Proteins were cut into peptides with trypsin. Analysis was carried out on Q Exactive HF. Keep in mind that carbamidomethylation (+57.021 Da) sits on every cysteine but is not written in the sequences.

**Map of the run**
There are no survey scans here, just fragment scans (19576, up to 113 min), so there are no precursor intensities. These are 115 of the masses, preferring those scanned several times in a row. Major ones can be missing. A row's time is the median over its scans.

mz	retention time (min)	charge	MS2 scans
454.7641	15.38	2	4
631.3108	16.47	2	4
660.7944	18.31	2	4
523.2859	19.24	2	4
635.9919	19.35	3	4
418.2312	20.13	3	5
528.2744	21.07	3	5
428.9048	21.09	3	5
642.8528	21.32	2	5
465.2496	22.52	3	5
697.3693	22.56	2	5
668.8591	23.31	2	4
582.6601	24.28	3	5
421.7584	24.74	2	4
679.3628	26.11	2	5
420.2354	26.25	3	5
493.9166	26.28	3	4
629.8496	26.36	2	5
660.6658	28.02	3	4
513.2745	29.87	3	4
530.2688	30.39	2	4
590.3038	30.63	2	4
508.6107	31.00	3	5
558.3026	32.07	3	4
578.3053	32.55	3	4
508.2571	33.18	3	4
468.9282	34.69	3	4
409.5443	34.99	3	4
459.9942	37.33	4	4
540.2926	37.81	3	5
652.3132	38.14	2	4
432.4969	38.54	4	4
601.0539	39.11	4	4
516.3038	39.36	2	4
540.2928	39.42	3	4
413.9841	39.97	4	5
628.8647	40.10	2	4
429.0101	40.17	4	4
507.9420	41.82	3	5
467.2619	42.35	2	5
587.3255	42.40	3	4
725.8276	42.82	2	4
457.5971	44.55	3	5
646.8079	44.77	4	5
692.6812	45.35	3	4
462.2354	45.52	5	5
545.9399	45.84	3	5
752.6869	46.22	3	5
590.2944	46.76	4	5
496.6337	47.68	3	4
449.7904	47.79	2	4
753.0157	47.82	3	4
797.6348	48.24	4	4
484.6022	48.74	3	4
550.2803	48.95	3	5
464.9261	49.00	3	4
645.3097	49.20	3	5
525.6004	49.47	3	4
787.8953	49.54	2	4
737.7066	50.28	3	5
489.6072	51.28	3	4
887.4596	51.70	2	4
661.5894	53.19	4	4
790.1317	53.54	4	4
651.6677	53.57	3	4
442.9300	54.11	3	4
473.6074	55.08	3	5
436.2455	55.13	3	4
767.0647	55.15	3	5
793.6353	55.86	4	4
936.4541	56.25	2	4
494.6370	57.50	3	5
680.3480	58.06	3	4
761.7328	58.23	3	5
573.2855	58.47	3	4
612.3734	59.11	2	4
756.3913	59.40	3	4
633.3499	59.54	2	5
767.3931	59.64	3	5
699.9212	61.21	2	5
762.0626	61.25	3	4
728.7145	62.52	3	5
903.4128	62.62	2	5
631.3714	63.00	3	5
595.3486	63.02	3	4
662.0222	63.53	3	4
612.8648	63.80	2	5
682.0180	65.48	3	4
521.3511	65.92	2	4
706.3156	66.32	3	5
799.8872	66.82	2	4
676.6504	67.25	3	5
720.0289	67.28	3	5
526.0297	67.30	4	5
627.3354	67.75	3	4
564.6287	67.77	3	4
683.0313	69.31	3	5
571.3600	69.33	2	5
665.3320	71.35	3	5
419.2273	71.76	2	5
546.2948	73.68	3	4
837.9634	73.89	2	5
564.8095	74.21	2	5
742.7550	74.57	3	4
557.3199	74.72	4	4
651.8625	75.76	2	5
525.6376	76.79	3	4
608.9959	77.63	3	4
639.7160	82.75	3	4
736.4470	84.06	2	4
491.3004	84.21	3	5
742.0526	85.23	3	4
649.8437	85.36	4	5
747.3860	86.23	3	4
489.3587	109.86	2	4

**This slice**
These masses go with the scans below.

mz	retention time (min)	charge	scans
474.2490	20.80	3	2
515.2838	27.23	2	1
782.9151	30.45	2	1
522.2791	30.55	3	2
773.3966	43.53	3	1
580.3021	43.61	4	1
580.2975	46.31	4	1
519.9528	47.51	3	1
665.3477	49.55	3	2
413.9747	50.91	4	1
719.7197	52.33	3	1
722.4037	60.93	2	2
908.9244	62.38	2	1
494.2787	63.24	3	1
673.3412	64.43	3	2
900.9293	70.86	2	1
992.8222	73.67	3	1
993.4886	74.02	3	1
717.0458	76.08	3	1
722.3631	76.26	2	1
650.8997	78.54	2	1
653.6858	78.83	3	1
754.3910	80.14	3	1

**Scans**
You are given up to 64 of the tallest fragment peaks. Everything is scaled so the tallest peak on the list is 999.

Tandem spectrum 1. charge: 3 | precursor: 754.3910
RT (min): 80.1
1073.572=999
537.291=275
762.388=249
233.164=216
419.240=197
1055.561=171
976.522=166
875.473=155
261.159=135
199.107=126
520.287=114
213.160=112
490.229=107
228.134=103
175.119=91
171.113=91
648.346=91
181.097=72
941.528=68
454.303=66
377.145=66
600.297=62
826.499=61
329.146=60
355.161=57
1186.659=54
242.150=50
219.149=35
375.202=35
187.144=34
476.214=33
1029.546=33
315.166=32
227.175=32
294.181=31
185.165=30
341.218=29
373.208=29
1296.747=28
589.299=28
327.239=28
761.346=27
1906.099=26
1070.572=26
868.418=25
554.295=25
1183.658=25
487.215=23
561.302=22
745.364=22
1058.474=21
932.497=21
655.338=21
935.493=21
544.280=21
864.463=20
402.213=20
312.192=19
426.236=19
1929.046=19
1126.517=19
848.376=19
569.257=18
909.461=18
Possible identities:
1. LFNDVGDSLNLPTLNQTPFR | 99%
Peak labels:
mz,ion
171.113,int. PT-CO
175.119,y1
181.097,int. PT-H2O
199.107,int. PT
228.134,int. LN
233.164,a2
261.159,b2
294.181,int. LPT-H2O
312.192,int. LPT
315.166,int. SLN
329.146,int. NDV
341.218,int. LNL
375.202,b3
377.145,int. FND
402.213,y3-NH3
419.240,y3
426.236,int. NLPT
476.214,int. FNDV
490.229,b4
520.287,y4
537.291,y9++
554.295,int. PTLNQ
561.302,a5
589.299,b5
648.346,y5
655.338,int. PTLNQT
745.364,y6-NH3
761.346,b7
762.388,y6
848.376,b8
875.473,y7
976.522,y8
1055.561,y9-H2O
1058.474,b10-NH3
1073.572,y9
1186.659,y10

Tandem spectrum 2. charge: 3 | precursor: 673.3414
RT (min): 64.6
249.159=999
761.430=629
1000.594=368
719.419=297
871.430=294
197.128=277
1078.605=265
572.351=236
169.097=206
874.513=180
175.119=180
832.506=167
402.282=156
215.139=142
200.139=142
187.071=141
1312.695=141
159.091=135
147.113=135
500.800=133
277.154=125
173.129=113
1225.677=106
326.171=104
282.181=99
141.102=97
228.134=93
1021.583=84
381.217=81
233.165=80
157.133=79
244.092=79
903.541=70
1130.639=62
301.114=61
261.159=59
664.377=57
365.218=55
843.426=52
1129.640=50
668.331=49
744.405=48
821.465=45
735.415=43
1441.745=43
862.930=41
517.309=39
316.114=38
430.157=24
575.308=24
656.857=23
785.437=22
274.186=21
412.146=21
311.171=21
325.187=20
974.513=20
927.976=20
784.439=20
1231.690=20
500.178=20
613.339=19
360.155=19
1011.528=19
Possible identities:
1. YIGGGEESFGFLPFDKVR | 99%
Peak labels:
mz,ion
175.119,y1
187.071,int. GE
228.134,int. IGG
233.165,int. FL-CO
244.092,int. GGE
249.159,a2
261.159,int. FL
274.186,y2
277.154,b2
301.114,int. GGGE
316.114,int. GEE
360.155,int. PFD
381.217,y6++
402.282,y3
517.309,y4
613.339,y10++
656.857,y11++
664.377,y5
744.405,y6-NH3
761.430,y6
871.430,y16++
874.513,y7
927.976,y17++
1021.583,y8
1078.605,y9
1225.677,y10
1312.695,y11
1441.745,y12

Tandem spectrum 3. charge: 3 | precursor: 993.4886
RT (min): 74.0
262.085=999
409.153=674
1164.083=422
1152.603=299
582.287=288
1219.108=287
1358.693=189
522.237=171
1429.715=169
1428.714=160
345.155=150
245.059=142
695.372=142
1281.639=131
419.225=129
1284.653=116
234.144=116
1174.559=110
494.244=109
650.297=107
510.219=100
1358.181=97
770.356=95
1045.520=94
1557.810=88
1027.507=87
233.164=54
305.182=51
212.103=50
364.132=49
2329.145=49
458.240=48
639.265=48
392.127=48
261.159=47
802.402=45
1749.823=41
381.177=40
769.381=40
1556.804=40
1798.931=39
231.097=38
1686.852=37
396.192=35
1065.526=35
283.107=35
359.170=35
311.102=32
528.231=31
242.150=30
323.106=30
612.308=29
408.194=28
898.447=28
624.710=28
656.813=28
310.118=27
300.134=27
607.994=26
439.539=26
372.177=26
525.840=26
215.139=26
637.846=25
Possible identities:
1. NM(+15.99)FIQPTAEELEKFEPNFVIYNASK with an M+3 precursor | 65%
2. NM(+15.99)FIQ(+0.98)PTAEELEKFEPNFVIYNASK with an M+2 precursor | 30%
A deamidated peptide is hard to tell from a heavier isotope of the unmodified one.
Peak labels under the best match:
mz,ion
212.103,int. PN
233.164,int. FI-CO
234.144,y2
242.150,int. IQ
245.059,b2-NH3
261.159,int. FI
262.085,b2
305.182,y3
345.155,b3-CH4SO
359.170,int. PNF
372.177,int. EEL
392.127,b3-NH3
408.194,int. M(+15.99)FI
409.153,b3
419.225,y4
458.240,b4-CH4SO
494.244,a4
522.237,b4
528.231,int. PTAEE
582.287,y5
650.297,b5
695.372,y6
1152.603,y10
1219.108,y21-NH3++
1281.639,y11
1428.714,y12
1429.715,y12 isotope
1556.804,y13
1557.810,y13 isotope
1798.931,y15

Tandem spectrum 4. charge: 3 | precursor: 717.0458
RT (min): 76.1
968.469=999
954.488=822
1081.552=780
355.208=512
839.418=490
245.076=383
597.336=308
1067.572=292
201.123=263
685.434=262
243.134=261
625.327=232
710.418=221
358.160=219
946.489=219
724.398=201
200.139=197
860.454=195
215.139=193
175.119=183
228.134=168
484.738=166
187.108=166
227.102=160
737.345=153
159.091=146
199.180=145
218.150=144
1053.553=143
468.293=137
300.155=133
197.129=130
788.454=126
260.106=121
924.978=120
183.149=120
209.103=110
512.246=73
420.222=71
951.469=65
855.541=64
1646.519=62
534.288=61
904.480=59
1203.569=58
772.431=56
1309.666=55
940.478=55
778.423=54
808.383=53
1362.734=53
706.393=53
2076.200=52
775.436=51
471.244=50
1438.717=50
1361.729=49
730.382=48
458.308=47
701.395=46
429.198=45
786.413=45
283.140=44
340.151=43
Possible identities:
1. ADLEMQVESLKEELICLK with an M+1 precursor | 75%
2. none of these | 25%
Peak labels:
mz,ion
300.155,b3
420.222,y3
429.198,b4
775.436,y6
786.413,y13-NH3++
808.383,b14++
860.454,y14++
904.480,y7
924.978,y15++
1361.729,y11
1362.734,y11 isotope

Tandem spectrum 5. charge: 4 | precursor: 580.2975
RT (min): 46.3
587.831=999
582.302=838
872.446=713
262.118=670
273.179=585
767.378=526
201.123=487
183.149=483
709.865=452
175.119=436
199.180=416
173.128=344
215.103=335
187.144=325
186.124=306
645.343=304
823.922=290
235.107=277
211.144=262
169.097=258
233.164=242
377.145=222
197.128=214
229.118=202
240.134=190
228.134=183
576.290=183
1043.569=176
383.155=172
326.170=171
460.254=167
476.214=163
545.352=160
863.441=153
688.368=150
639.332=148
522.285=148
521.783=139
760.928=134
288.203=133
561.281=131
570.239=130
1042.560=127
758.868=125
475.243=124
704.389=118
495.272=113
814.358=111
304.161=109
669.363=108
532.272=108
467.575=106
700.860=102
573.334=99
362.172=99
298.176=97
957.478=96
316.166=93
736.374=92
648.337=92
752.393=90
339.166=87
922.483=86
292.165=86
Possible identities:
1. VDFNVPLDEN(+0.98)GKITDDTRIR | 99%
Peak labels:
mz,ion
175.119,y1
215.103,b2
273.179,y4++
288.203,y2
326.170,int. PLD
362.172,b3
377.145,int. DFN
476.214,b4
495.272,y8++
545.352,y4
570.239,int. PLDEN(+0.98)
587.831,y10++
645.343,y11++
700.860,y12-H2O++
709.865,y12++
758.868,y13-NH3++
767.378,y13++
823.922,y14++
863.441,y15-H2O++
872.446,y15++

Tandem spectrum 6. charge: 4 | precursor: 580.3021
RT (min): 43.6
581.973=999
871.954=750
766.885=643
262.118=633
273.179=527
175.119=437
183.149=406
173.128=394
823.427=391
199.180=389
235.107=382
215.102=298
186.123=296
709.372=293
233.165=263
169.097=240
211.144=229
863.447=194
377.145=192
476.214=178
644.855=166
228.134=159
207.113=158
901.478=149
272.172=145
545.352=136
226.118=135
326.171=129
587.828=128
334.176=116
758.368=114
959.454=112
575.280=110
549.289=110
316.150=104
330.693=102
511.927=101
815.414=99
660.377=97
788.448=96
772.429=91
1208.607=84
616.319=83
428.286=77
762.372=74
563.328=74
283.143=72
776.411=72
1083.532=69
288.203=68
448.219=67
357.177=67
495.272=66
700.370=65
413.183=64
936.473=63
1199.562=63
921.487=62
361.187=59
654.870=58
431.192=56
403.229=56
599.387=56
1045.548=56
Possible identities:
1. VDFNVPLDENGKITDDTRIR with an M+1 precursor | 99%
Peak labels:
mz,ion
175.119,y1
183.149,int. PL-CO
186.123,int. GK
211.144,int. PL
215.102,b2
262.118,int. FN
273.179,y4++
288.203,y2
326.171,int. PLD
330.693,y5++
334.176,a3
361.187,int. FNV
377.145,int. DFN
448.219,a4
476.214,b4
495.272,y8++
545.352,y4
549.289,y14+++
575.280,b5
587.828,y10++
644.855,y11++
660.377,y5
700.370,y12-H2O++
709.372,y12++
766.885,y13++
823.427,y14++
863.447,y15-NH3++
871.954,y15++
921.487,y16++

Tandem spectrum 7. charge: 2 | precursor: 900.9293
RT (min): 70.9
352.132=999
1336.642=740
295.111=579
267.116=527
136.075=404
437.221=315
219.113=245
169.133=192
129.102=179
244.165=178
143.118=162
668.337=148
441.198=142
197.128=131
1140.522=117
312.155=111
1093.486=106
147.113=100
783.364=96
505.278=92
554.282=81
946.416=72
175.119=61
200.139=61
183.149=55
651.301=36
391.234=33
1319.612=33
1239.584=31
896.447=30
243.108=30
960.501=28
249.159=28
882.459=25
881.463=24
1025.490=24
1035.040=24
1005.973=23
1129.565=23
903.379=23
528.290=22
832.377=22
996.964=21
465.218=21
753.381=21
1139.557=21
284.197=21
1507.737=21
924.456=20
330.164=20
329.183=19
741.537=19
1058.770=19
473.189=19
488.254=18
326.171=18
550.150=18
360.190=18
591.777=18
Possible identities:
1. YMGIPVDEIDYNFPK | 99%
Peak labels:
mz,ion
129.102,y1-H2O
136.075,imm. Y
147.113,y1
169.133,int. PV-CO
197.128,int. PV
244.165,y2
267.116,a2
295.111,b2
312.155,int. PVD
352.132,b3
391.234,y3
437.221,a4
441.198,int. PVDE
465.218,b4
473.189,int. DEID
488.254,y4-NH3
505.278,y4
554.282,int. PVDEI
668.337,y5
783.364,y6
896.447,y7
1025.490,y8
1140.522,y9
1239.584,y10
1319.612,y11-NH3
1336.642,y11

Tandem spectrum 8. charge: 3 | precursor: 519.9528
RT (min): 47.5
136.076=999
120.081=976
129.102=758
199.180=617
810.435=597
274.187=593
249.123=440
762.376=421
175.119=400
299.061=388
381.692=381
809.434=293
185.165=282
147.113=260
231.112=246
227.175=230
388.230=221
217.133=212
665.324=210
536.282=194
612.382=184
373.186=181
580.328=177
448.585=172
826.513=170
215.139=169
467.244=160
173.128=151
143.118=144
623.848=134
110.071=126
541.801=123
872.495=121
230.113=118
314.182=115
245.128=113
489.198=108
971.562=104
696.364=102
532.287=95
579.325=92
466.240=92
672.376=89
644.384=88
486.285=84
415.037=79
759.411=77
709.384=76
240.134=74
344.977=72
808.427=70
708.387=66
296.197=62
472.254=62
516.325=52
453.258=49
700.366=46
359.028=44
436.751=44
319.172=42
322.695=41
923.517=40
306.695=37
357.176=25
Possible identities:
1. VDPFQVLDQKGVGR | 99%
Peak labels:
mz,ion
120.081,imm. F
175.119,y1
314.182,y3-NH3
322.695,y6++
357.176,int. LDQ
373.186,int. PFQ
388.230,y4
436.751,y8++
448.585,y12+++
472.254,int. PFQV
486.285,y9++
516.325,y5
541.801,y10-NH3++
623.848,y11++
644.384,y6
672.376,y12++
700.366,int. PFQVLD
759.411,y7
872.495,y8
971.562,y9

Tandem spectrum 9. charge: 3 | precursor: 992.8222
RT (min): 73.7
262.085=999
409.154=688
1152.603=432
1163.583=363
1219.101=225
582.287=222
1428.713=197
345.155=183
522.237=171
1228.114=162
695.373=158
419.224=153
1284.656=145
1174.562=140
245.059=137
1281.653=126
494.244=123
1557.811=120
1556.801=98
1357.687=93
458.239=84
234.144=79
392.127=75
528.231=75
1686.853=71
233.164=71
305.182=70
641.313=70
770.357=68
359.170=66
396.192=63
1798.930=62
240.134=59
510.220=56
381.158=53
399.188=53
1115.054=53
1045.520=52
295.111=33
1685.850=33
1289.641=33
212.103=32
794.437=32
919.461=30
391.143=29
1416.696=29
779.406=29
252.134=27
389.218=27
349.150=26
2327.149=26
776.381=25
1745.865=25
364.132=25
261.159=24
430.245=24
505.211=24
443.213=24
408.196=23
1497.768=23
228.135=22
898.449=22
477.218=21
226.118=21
Possible identities:
1. NM(+15.99)FIQPTAEELEKFEPNFVIYNASK with an M+1 precursor | 90%
2. NM(+15.99)FIQ(+0.98)PTAEELEKFEPNFVIYNASK | 10%
A deamidated peptide is hard to tell from a heavier isotope of the unmodified one.
Peak labels under the best match:
mz,ion
212.103,int. PN
226.118,int. QP
233.164,int. FI-CO
234.144,y2
245.059,b2-NH3
261.159,int. FI
262.085,b2
295.111,int. M(+15.99)F
305.182,y3
345.155,b3-CH4SO
349.150,int. YNA
359.170,int. PNF
381.158,a3
389.218,int. FIQ
391.143,b3-H2O
392.127,b3-NH3
399.188,int. PTAE
408.196,int. M(+15.99)FI
409.154,b3
419.224,y4
443.213,int. AEEL
458.239,b4-CH4SO
494.244,a4
505.211,b4-NH3
522.237,b4
528.231,int. PTAEE
582.287,y5
641.313,int. PTAEEL
695.373,y6
794.437,y7
1115.054,y19++
1152.603,y10
1163.583,y20++
1219.101,y21-NH3++
1281.653,y11
1357.687,y23++
1428.713,y12
1556.801,y13
1557.811,y13 isotope
1685.850,y14
1686.853,y14 isotope
1798.930,y15

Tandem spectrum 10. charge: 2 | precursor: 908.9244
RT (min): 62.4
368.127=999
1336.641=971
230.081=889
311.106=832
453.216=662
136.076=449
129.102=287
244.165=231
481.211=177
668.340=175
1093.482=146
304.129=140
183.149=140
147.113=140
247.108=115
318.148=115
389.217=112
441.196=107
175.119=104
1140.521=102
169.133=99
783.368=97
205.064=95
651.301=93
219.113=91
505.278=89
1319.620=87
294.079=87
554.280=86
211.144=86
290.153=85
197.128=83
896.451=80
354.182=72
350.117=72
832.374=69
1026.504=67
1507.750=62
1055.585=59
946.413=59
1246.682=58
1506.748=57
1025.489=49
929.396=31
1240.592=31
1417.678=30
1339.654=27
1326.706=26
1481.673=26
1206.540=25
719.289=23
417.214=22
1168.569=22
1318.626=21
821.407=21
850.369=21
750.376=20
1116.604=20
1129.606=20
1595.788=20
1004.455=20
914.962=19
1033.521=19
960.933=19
Against scan 7, this peptide measures about 15.99 Da heavier. The peaks in common include scan 7's y2, y4, y5, y6, y7, y8, y9 and y11. Shifted by that mass: that scan's b2 to 311.106, b3 to 368.127, b4 to 481.211.
Possible identities:
1. YM(+15.99)GIPVDEIDYNFPK | 99%
Peak labels:
mz,ion
129.102,y1-H2O
136.076,imm. Y
147.113,y1
169.133,int. PV-CO
183.149,int. IP-CO
197.128,int. PV
205.064,int. M(+15.99)G
211.144,int. IP
244.165,y2
247.108,b2-CH4SO
304.129,b3-CH4SO
311.106,b2
318.148,int. M(+15.99)GI
350.117,b3-H2O
368.127,b3
417.214,b4-CH4SO
441.196,int. PVDE
453.216,a4
481.211,b4
505.278,y4
554.280,int. PVDEI
668.340,y5
783.368,y6
896.451,y7
1025.489,y8
1140.521,y9
1318.626,y11-H2O
1319.620,y11-NH3
1336.641,y11
1506.748,y13
1507.750,y13 isotope

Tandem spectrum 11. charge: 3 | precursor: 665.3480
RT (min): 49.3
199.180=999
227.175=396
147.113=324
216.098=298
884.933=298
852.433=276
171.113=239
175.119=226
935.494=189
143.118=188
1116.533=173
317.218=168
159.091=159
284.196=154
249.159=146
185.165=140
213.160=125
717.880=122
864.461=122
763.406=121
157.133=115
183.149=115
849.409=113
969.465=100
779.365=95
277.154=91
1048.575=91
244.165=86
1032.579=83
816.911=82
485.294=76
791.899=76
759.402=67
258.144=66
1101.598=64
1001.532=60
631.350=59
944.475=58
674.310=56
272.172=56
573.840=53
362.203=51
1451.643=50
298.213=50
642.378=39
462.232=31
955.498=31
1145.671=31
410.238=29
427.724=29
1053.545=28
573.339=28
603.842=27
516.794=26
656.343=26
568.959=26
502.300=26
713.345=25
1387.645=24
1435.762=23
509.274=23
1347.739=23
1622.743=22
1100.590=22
Possible identities:
1. LIADM(+15.99)SSDIFSRPIDVAK | 99%
Peak labels:
mz,ion
147.113,y1
199.180,a2
227.175,b2
298.213,b3
317.218,y3
516.794,y9++
573.339,y10++
642.378,y6
717.880,y13++
1032.579,y9
1145.671,y10
1347.739,y12

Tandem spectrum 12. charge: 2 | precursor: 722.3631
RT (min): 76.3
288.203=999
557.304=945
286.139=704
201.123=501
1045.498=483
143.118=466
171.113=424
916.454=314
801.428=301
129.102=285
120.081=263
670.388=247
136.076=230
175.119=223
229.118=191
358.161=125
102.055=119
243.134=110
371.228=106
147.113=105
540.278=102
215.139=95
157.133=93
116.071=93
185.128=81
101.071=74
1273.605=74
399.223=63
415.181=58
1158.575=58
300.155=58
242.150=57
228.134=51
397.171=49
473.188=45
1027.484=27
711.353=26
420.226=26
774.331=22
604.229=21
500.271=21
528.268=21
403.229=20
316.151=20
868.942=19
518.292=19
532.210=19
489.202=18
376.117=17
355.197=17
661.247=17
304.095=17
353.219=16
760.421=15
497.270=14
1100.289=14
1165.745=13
Possible identities:
1. GLDIEDMLPGDLR | 99%
Peak labels:
mz,ion
102.055,imm. E
143.118,a2
171.113,b2
175.119,y1
201.123,int. LD-CO
215.139,int. IE-CO
229.118,int. LD
243.134,int. IE
286.139,b3
288.203,y2
358.161,int. DIE
371.228,a4
376.117,int. EDM
399.223,b4
403.229,y3
473.188,int. DIED
489.202,int. IEDM
500.271,a5
528.268,b5
540.278,y5-NH3
557.304,y5
670.388,y6
774.331,b7
801.428,y7
916.454,y8
1027.484,y9-H2O
1045.498,y9
1158.575,y10
1273.605,y11

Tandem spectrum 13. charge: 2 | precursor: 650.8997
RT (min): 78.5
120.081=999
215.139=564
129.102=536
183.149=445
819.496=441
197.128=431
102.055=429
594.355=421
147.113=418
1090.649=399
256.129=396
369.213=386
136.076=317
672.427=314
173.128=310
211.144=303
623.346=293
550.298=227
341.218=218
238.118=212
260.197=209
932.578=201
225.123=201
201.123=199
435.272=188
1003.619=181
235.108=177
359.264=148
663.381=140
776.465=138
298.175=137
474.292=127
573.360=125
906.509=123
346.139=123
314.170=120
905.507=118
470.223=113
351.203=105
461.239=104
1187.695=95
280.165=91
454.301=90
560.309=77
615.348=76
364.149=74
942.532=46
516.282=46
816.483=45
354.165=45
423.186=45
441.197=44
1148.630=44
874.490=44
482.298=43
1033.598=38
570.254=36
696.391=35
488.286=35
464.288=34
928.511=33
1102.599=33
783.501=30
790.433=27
Possible identities:
1. LPSALFVVDVLK | 99%
Peak labels:
mz,ion
120.081,imm. F
129.102,y1-H2O
147.113,y1
183.149,a2
211.144,b2
238.118,int. PSA-H2O
256.129,int. PSA
260.197,y2
280.165,b3-H2O
298.175,b3
314.170,int. VVD
341.218,a4
351.203,b4-H2O
359.264,y3
369.213,b4
454.301,a5
461.239,int. FVVD
464.288,b5-H2O
474.292,y4
482.298,b5
516.282,int. PSALF
573.360,y5
594.355,y11++
615.348,int. PSALFV
672.427,y6
819.496,y7
932.578,y8
942.532,b9
1003.619,y9
1090.649,y10
1187.695,y11

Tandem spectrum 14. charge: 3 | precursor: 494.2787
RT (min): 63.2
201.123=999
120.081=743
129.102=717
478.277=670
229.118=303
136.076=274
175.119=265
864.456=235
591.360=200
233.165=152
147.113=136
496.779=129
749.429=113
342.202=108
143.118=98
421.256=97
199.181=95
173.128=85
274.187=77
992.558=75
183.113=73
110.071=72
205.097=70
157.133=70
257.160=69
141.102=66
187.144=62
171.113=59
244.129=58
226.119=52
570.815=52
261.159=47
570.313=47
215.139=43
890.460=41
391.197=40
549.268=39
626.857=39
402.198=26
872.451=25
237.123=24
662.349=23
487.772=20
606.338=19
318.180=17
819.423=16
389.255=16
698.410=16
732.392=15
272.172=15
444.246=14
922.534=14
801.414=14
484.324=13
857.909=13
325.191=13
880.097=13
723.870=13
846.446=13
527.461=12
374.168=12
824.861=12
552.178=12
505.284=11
Possible identities:
1. DLLFKDSALGFVR | 99%
Peak labels:
mz,ion
120.081,imm. F
143.118,int. LG-CO
171.113,int. LG
175.119,y1
201.123,a2
205.097,int. GF
229.118,b2
233.165,int. LF-CO
244.129,int. KD
257.160,y2-NH3
261.159,int. LF
274.187,y2
318.180,int. LGF
342.202,b3
389.255,int. LFK
391.197,int. FKD
402.198,int. KDSA
421.256,y3
478.277,y4
487.772,y9-H2O++
496.779,y9++
570.313,y10++
570.815,y10++ isotope
591.360,y5
626.857,y11++
732.392,b6
749.429,y7
801.414,b7-H2O
819.423,b7
846.446,y8-H2O
864.456,y8
872.451,b8-H2O
890.460,b8
992.558,y9

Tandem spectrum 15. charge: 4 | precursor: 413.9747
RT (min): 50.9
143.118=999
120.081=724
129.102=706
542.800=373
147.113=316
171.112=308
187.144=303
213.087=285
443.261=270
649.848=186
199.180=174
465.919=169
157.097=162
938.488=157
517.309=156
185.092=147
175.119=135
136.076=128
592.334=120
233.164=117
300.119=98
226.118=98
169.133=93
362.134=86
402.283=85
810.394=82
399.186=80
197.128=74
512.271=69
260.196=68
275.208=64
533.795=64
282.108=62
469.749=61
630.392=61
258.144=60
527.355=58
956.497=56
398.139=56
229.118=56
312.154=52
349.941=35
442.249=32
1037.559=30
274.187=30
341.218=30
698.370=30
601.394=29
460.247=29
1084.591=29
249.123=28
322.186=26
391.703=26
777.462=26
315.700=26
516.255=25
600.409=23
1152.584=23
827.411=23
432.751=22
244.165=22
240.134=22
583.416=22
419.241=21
Possible identities:
1. TLNNQFASFIDKVR | 99%
Peak labels:
mz,ion
120.081,imm. F
175.119,y1
187.144,a2
197.128,b2-H2O
274.187,y2
312.154,b3-NH3
315.700,y5++
402.283,y3
432.751,y7++
517.309,y4
630.392,y5
777.462,y6

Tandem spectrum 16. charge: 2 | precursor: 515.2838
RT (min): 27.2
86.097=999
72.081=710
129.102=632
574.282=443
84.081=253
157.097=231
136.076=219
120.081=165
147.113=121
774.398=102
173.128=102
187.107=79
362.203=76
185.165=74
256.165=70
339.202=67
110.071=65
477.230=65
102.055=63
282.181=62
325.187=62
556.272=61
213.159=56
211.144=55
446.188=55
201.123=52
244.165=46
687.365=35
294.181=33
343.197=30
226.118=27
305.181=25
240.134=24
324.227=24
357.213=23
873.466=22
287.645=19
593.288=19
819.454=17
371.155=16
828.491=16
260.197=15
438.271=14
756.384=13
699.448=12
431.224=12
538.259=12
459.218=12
Possible identities: unidentified

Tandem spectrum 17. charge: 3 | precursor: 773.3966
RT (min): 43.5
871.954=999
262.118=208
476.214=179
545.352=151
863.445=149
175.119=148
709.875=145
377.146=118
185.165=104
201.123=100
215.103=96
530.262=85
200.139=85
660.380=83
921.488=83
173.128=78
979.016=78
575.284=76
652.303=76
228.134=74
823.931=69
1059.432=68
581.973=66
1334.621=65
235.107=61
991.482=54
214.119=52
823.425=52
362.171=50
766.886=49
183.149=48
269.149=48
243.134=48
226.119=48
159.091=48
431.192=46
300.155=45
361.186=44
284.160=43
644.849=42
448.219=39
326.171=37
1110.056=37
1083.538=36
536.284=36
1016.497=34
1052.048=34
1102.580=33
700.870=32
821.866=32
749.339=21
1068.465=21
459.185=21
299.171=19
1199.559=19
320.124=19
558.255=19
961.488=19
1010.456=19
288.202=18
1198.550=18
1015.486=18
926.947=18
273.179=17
Possible identities:
1. VDFNVPLDENGKITDDTRIR with an M+1 precursor | 99%
Peak labels:
mz,ion
175.119,y1
214.119,int. NV
215.103,b2
262.118,int. FN
273.179,y4++
288.202,y2
326.171,int. PLD
361.186,int. FNV
362.171,b3
377.146,int. DFN
448.219,a4
459.185,b4-NH3
476.214,b4
545.352,y4
558.255,b5-NH3
575.284,b5
644.849,y11++
660.380,y5
766.886,y13++
823.425,y14++
823.931,y14++ isotope
863.445,y15-NH3++
871.954,y15++
921.488,y16++
1015.486,b18++
1052.048,y18++

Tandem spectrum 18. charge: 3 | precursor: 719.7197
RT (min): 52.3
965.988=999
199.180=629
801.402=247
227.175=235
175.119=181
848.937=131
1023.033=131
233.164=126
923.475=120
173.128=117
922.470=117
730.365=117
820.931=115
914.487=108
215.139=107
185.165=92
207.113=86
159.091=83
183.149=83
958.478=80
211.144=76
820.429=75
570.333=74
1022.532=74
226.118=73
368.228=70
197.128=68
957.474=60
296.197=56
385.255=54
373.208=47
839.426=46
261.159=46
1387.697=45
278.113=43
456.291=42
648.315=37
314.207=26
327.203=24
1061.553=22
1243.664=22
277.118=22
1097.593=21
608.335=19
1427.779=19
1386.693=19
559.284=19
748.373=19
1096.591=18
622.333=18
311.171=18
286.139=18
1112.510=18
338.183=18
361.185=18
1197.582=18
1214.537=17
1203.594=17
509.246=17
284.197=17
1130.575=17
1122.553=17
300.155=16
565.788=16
Possible identities:
1. IISFGPRPNNFLACNAPIR | 99%
Peak labels:
mz,ion
175.119,y1
183.149,int. PI-CO
199.180,a2
211.144,int. PI
227.175,b2
233.164,int. FL-CO
261.159,int. FL
296.197,b3-H2O
314.207,b3
368.228,y3-NH3
385.255,y3
456.291,y4
570.333,y5
622.333,b11++
730.365,y6
801.402,y7
820.429,y14++
820.931,y14++ isotope
848.937,y15++
914.487,y8
922.470,y16++
957.474,y17-NH3++
965.988,y17++
1022.532,y18++
1023.033,y18++ isotope
1061.553,y9
1096.591,b10
1097.593,b10 isotope
1243.664,b11
1386.693,y12
1427.779,b13

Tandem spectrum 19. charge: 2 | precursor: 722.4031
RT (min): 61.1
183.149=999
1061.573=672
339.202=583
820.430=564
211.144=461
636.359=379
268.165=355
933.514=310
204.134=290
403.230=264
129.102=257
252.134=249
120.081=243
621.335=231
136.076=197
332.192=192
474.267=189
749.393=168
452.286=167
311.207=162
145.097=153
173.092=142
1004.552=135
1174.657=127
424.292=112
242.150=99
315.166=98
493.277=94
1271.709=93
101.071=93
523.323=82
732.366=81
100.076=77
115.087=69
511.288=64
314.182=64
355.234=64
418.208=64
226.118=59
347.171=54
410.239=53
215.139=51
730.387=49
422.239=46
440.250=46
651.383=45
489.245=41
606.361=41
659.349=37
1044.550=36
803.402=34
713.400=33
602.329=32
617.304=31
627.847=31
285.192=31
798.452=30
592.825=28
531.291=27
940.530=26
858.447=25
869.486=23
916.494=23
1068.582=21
Possible identities:
1. ATPLGAIAQFAAQGK | 99%
Peak labels:
mz,ion
101.071,imm. Q
120.081,imm. F
129.102,y1-H2O
145.097,a2
173.092,b2
183.149,int. PL-CO
204.134,y2
211.144,int. PL
242.150,a3
252.134,b3-H2O
268.165,int. PLG
314.182,y3-H2O
315.166,y3-NH3
332.192,y3
339.202,int. PLGA
347.171,int. AQF
355.234,int. LGAI
403.230,y4
418.208,int. AQFA
422.239,b5-H2O
440.250,b5
452.286,int. PLGAI
474.267,y5
493.277,b6-H2O
511.288,b6
523.323,int. PLGAIA
531.291,y11++
606.361,b7-H2O
621.335,y6
627.847,y13-NH3++
636.359,y13++
713.400,precursor-H2O++
732.366,y7-NH3
749.393,y7
803.402,y8-NH3
820.430,y8
916.494,y9-NH3
933.514,y9
1004.552,y10
1044.550,y11-NH3
1061.573,y11
1174.657,y12
1271.709,y13

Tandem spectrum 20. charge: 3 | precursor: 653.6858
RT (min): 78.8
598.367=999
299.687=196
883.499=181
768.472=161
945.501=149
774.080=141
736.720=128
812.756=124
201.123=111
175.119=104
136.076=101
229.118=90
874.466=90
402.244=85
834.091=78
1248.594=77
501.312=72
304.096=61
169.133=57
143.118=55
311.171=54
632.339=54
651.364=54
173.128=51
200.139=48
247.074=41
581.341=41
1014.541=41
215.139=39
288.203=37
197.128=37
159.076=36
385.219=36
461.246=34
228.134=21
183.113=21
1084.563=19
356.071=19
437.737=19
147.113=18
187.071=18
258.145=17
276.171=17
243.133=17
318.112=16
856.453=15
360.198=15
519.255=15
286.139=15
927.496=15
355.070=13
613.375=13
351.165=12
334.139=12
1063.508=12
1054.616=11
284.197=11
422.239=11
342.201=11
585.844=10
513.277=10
Possible identities:
1. ADFKGILEAMDGLPVNIR | 99%
Peak labels:
mz,ion
159.076,a2
169.133,int. PV-CO
175.119,y1
187.071,b2
197.128,int. PV
200.139,int. NI-CO
215.139,int. LE-CO
228.134,int. NI
243.133,int. LE
247.074,int. MD
276.171,int. FK
284.197,int. GIL
286.139,int. DGL
288.203,y2
299.687,y5++
304.096,int. MDG
311.171,int. PVN
318.112,int. AMD
334.139,b3
385.219,y3-NH3
402.244,y3
437.737,b8++
501.312,y4
519.255,b5
581.341,y5-NH3
598.367,y5
632.339,b6
768.472,y7
856.453,b8-H2O
874.466,b8
883.499,y8
927.496,b9-H2O
945.501,b9
1014.541,y9
1248.594,b12

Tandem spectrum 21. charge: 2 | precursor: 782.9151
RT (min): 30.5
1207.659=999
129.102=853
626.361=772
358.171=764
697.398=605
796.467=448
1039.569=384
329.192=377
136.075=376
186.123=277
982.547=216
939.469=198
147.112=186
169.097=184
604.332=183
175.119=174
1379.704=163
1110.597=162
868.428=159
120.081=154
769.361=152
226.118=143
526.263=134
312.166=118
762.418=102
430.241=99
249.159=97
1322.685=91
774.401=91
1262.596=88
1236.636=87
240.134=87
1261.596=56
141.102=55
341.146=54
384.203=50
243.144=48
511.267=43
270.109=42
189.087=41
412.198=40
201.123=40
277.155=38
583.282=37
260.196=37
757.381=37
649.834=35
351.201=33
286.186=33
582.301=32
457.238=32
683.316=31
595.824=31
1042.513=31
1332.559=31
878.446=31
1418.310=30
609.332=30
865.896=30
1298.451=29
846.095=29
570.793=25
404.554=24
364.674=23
Possible identities:
1. GKGDPAGWVAPVTPGR | 99%
Peak labels:
mz,ion
169.097,b2-NH3
175.119,y1
186.123,b2
201.123,int. VT
226.118,b3-NH3
243.144,b3
270.109,int. GDP
312.166,y3-NH3
329.192,y3
341.146,b4-NH3
358.171,b4
412.198,int. PAGW
430.241,y4
511.267,int. PAGWV
526.263,b6
582.301,int. PAGWVA
583.282,b7
595.824,y12-NH3++
604.332,y12++
609.332,y6-NH3
626.361,y6
697.398,y7
769.361,b8
774.401,precursor-NH3++
796.467,y8
868.428,b9
939.469,b10
982.547,y9
1039.569,y10
1110.597,y11
1207.659,y12
1236.636,b13
1322.685,y13
1379.704,y14

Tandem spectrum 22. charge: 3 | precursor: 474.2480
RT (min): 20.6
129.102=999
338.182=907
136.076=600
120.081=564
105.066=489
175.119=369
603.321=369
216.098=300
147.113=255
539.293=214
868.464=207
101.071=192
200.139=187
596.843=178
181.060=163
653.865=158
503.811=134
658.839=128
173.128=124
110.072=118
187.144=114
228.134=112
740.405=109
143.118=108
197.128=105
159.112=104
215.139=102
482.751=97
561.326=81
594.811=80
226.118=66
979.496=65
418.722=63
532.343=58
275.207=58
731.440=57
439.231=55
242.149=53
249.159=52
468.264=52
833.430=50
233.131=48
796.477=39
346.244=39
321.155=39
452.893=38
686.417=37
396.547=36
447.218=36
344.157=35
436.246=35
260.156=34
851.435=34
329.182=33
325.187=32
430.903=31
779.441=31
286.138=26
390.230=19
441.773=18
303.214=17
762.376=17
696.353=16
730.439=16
Possible identities:
1. SQQLQNLRDYR | 90%
Peak labels:
mz,ion
101.071,imm. Q
136.076,imm. Y
175.119,y1
216.098,b2
321.155,y2-NH3
338.182,y2
344.157,b3
418.722,y6++
439.231,b4-H2O
482.751,y7++
539.293,y8++
594.811,y9-NH3++
603.321,y9++
658.839,y10-NH3++

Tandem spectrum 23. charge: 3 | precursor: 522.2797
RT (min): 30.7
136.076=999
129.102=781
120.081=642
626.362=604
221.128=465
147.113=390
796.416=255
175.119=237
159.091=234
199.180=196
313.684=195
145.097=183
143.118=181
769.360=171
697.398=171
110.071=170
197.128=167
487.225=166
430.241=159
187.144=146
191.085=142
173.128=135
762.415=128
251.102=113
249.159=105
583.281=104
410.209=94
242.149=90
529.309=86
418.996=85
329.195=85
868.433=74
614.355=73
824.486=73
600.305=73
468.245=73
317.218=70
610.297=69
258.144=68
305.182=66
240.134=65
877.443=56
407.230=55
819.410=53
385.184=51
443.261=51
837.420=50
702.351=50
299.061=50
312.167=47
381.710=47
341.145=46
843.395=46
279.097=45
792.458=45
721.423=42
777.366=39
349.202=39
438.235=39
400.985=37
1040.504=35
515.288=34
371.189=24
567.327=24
Same neutral mass as scan 21, at another charge and at about the same time. Shared peaks include that scan's b7, b8, b9, y1, y3, y4, y6 and y7.
Possible identities:
1. GKGDPAGWVAPVTPGR | 99%
Peak labels:
mz,ion
159.091,imm. W
175.119,y1
312.167,y3-NH3
313.684,y6++
329.195,y3
341.145,b4-NH3
349.202,y7++
385.184,b8++
430.241,y4
529.309,y5
583.281,b7
626.362,y6
697.398,y7
769.360,b8
868.433,b9

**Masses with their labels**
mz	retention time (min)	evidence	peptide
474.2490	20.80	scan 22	SQQLQNLRDYR
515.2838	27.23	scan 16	unknown
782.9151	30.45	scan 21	GKGDPAGWVAPVTPGR
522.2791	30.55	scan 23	GKGDPAGWVAPVTPGR
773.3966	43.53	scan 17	VDFNVPLDENGKITDDTRIR with an M+1 precursor
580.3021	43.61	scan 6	VDFNVPLDENGKITDDTRIR with an M+1 precursor
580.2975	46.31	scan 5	VDFNVPLDEN(+0.98)GKITDDTRIR
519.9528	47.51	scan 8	VDPFQVLDQKGVGR
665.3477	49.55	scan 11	LIADM(+15.99)SSDIFSRPIDVAK
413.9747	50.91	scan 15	TLNNQFASFIDKVR
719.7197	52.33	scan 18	IISFGPRPNNFLACNAPIR
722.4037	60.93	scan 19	ATPLGAIAQFAAQGK
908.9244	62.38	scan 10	YM(+15.99)GIPVDEIDYNFPK
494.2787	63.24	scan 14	DLLFKDSALGFVR
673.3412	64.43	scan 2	YIGGGEESFGFLPFDKVR
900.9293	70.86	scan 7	YMGIPVDEIDYNFPK
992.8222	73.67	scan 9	NM(+15.99)FIQPTAEELEKFEPNFVIYNASK with an M+1 precursor
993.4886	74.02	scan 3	NM(+15.99)FIQPTAEELEKFEPNFVIYNASK with an M+3 precursor (uncertain)
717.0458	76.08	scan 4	ADLEMQVESLKEELICLK with an M+1 precursor (uncertain)
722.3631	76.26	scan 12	GLDIEDMLPGDLR
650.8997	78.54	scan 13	LPSALFVVDVLK
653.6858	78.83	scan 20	ADFKGILEAMDGLPVNIR
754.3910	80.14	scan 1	LFNDVGDSLNLPTLNQTPFR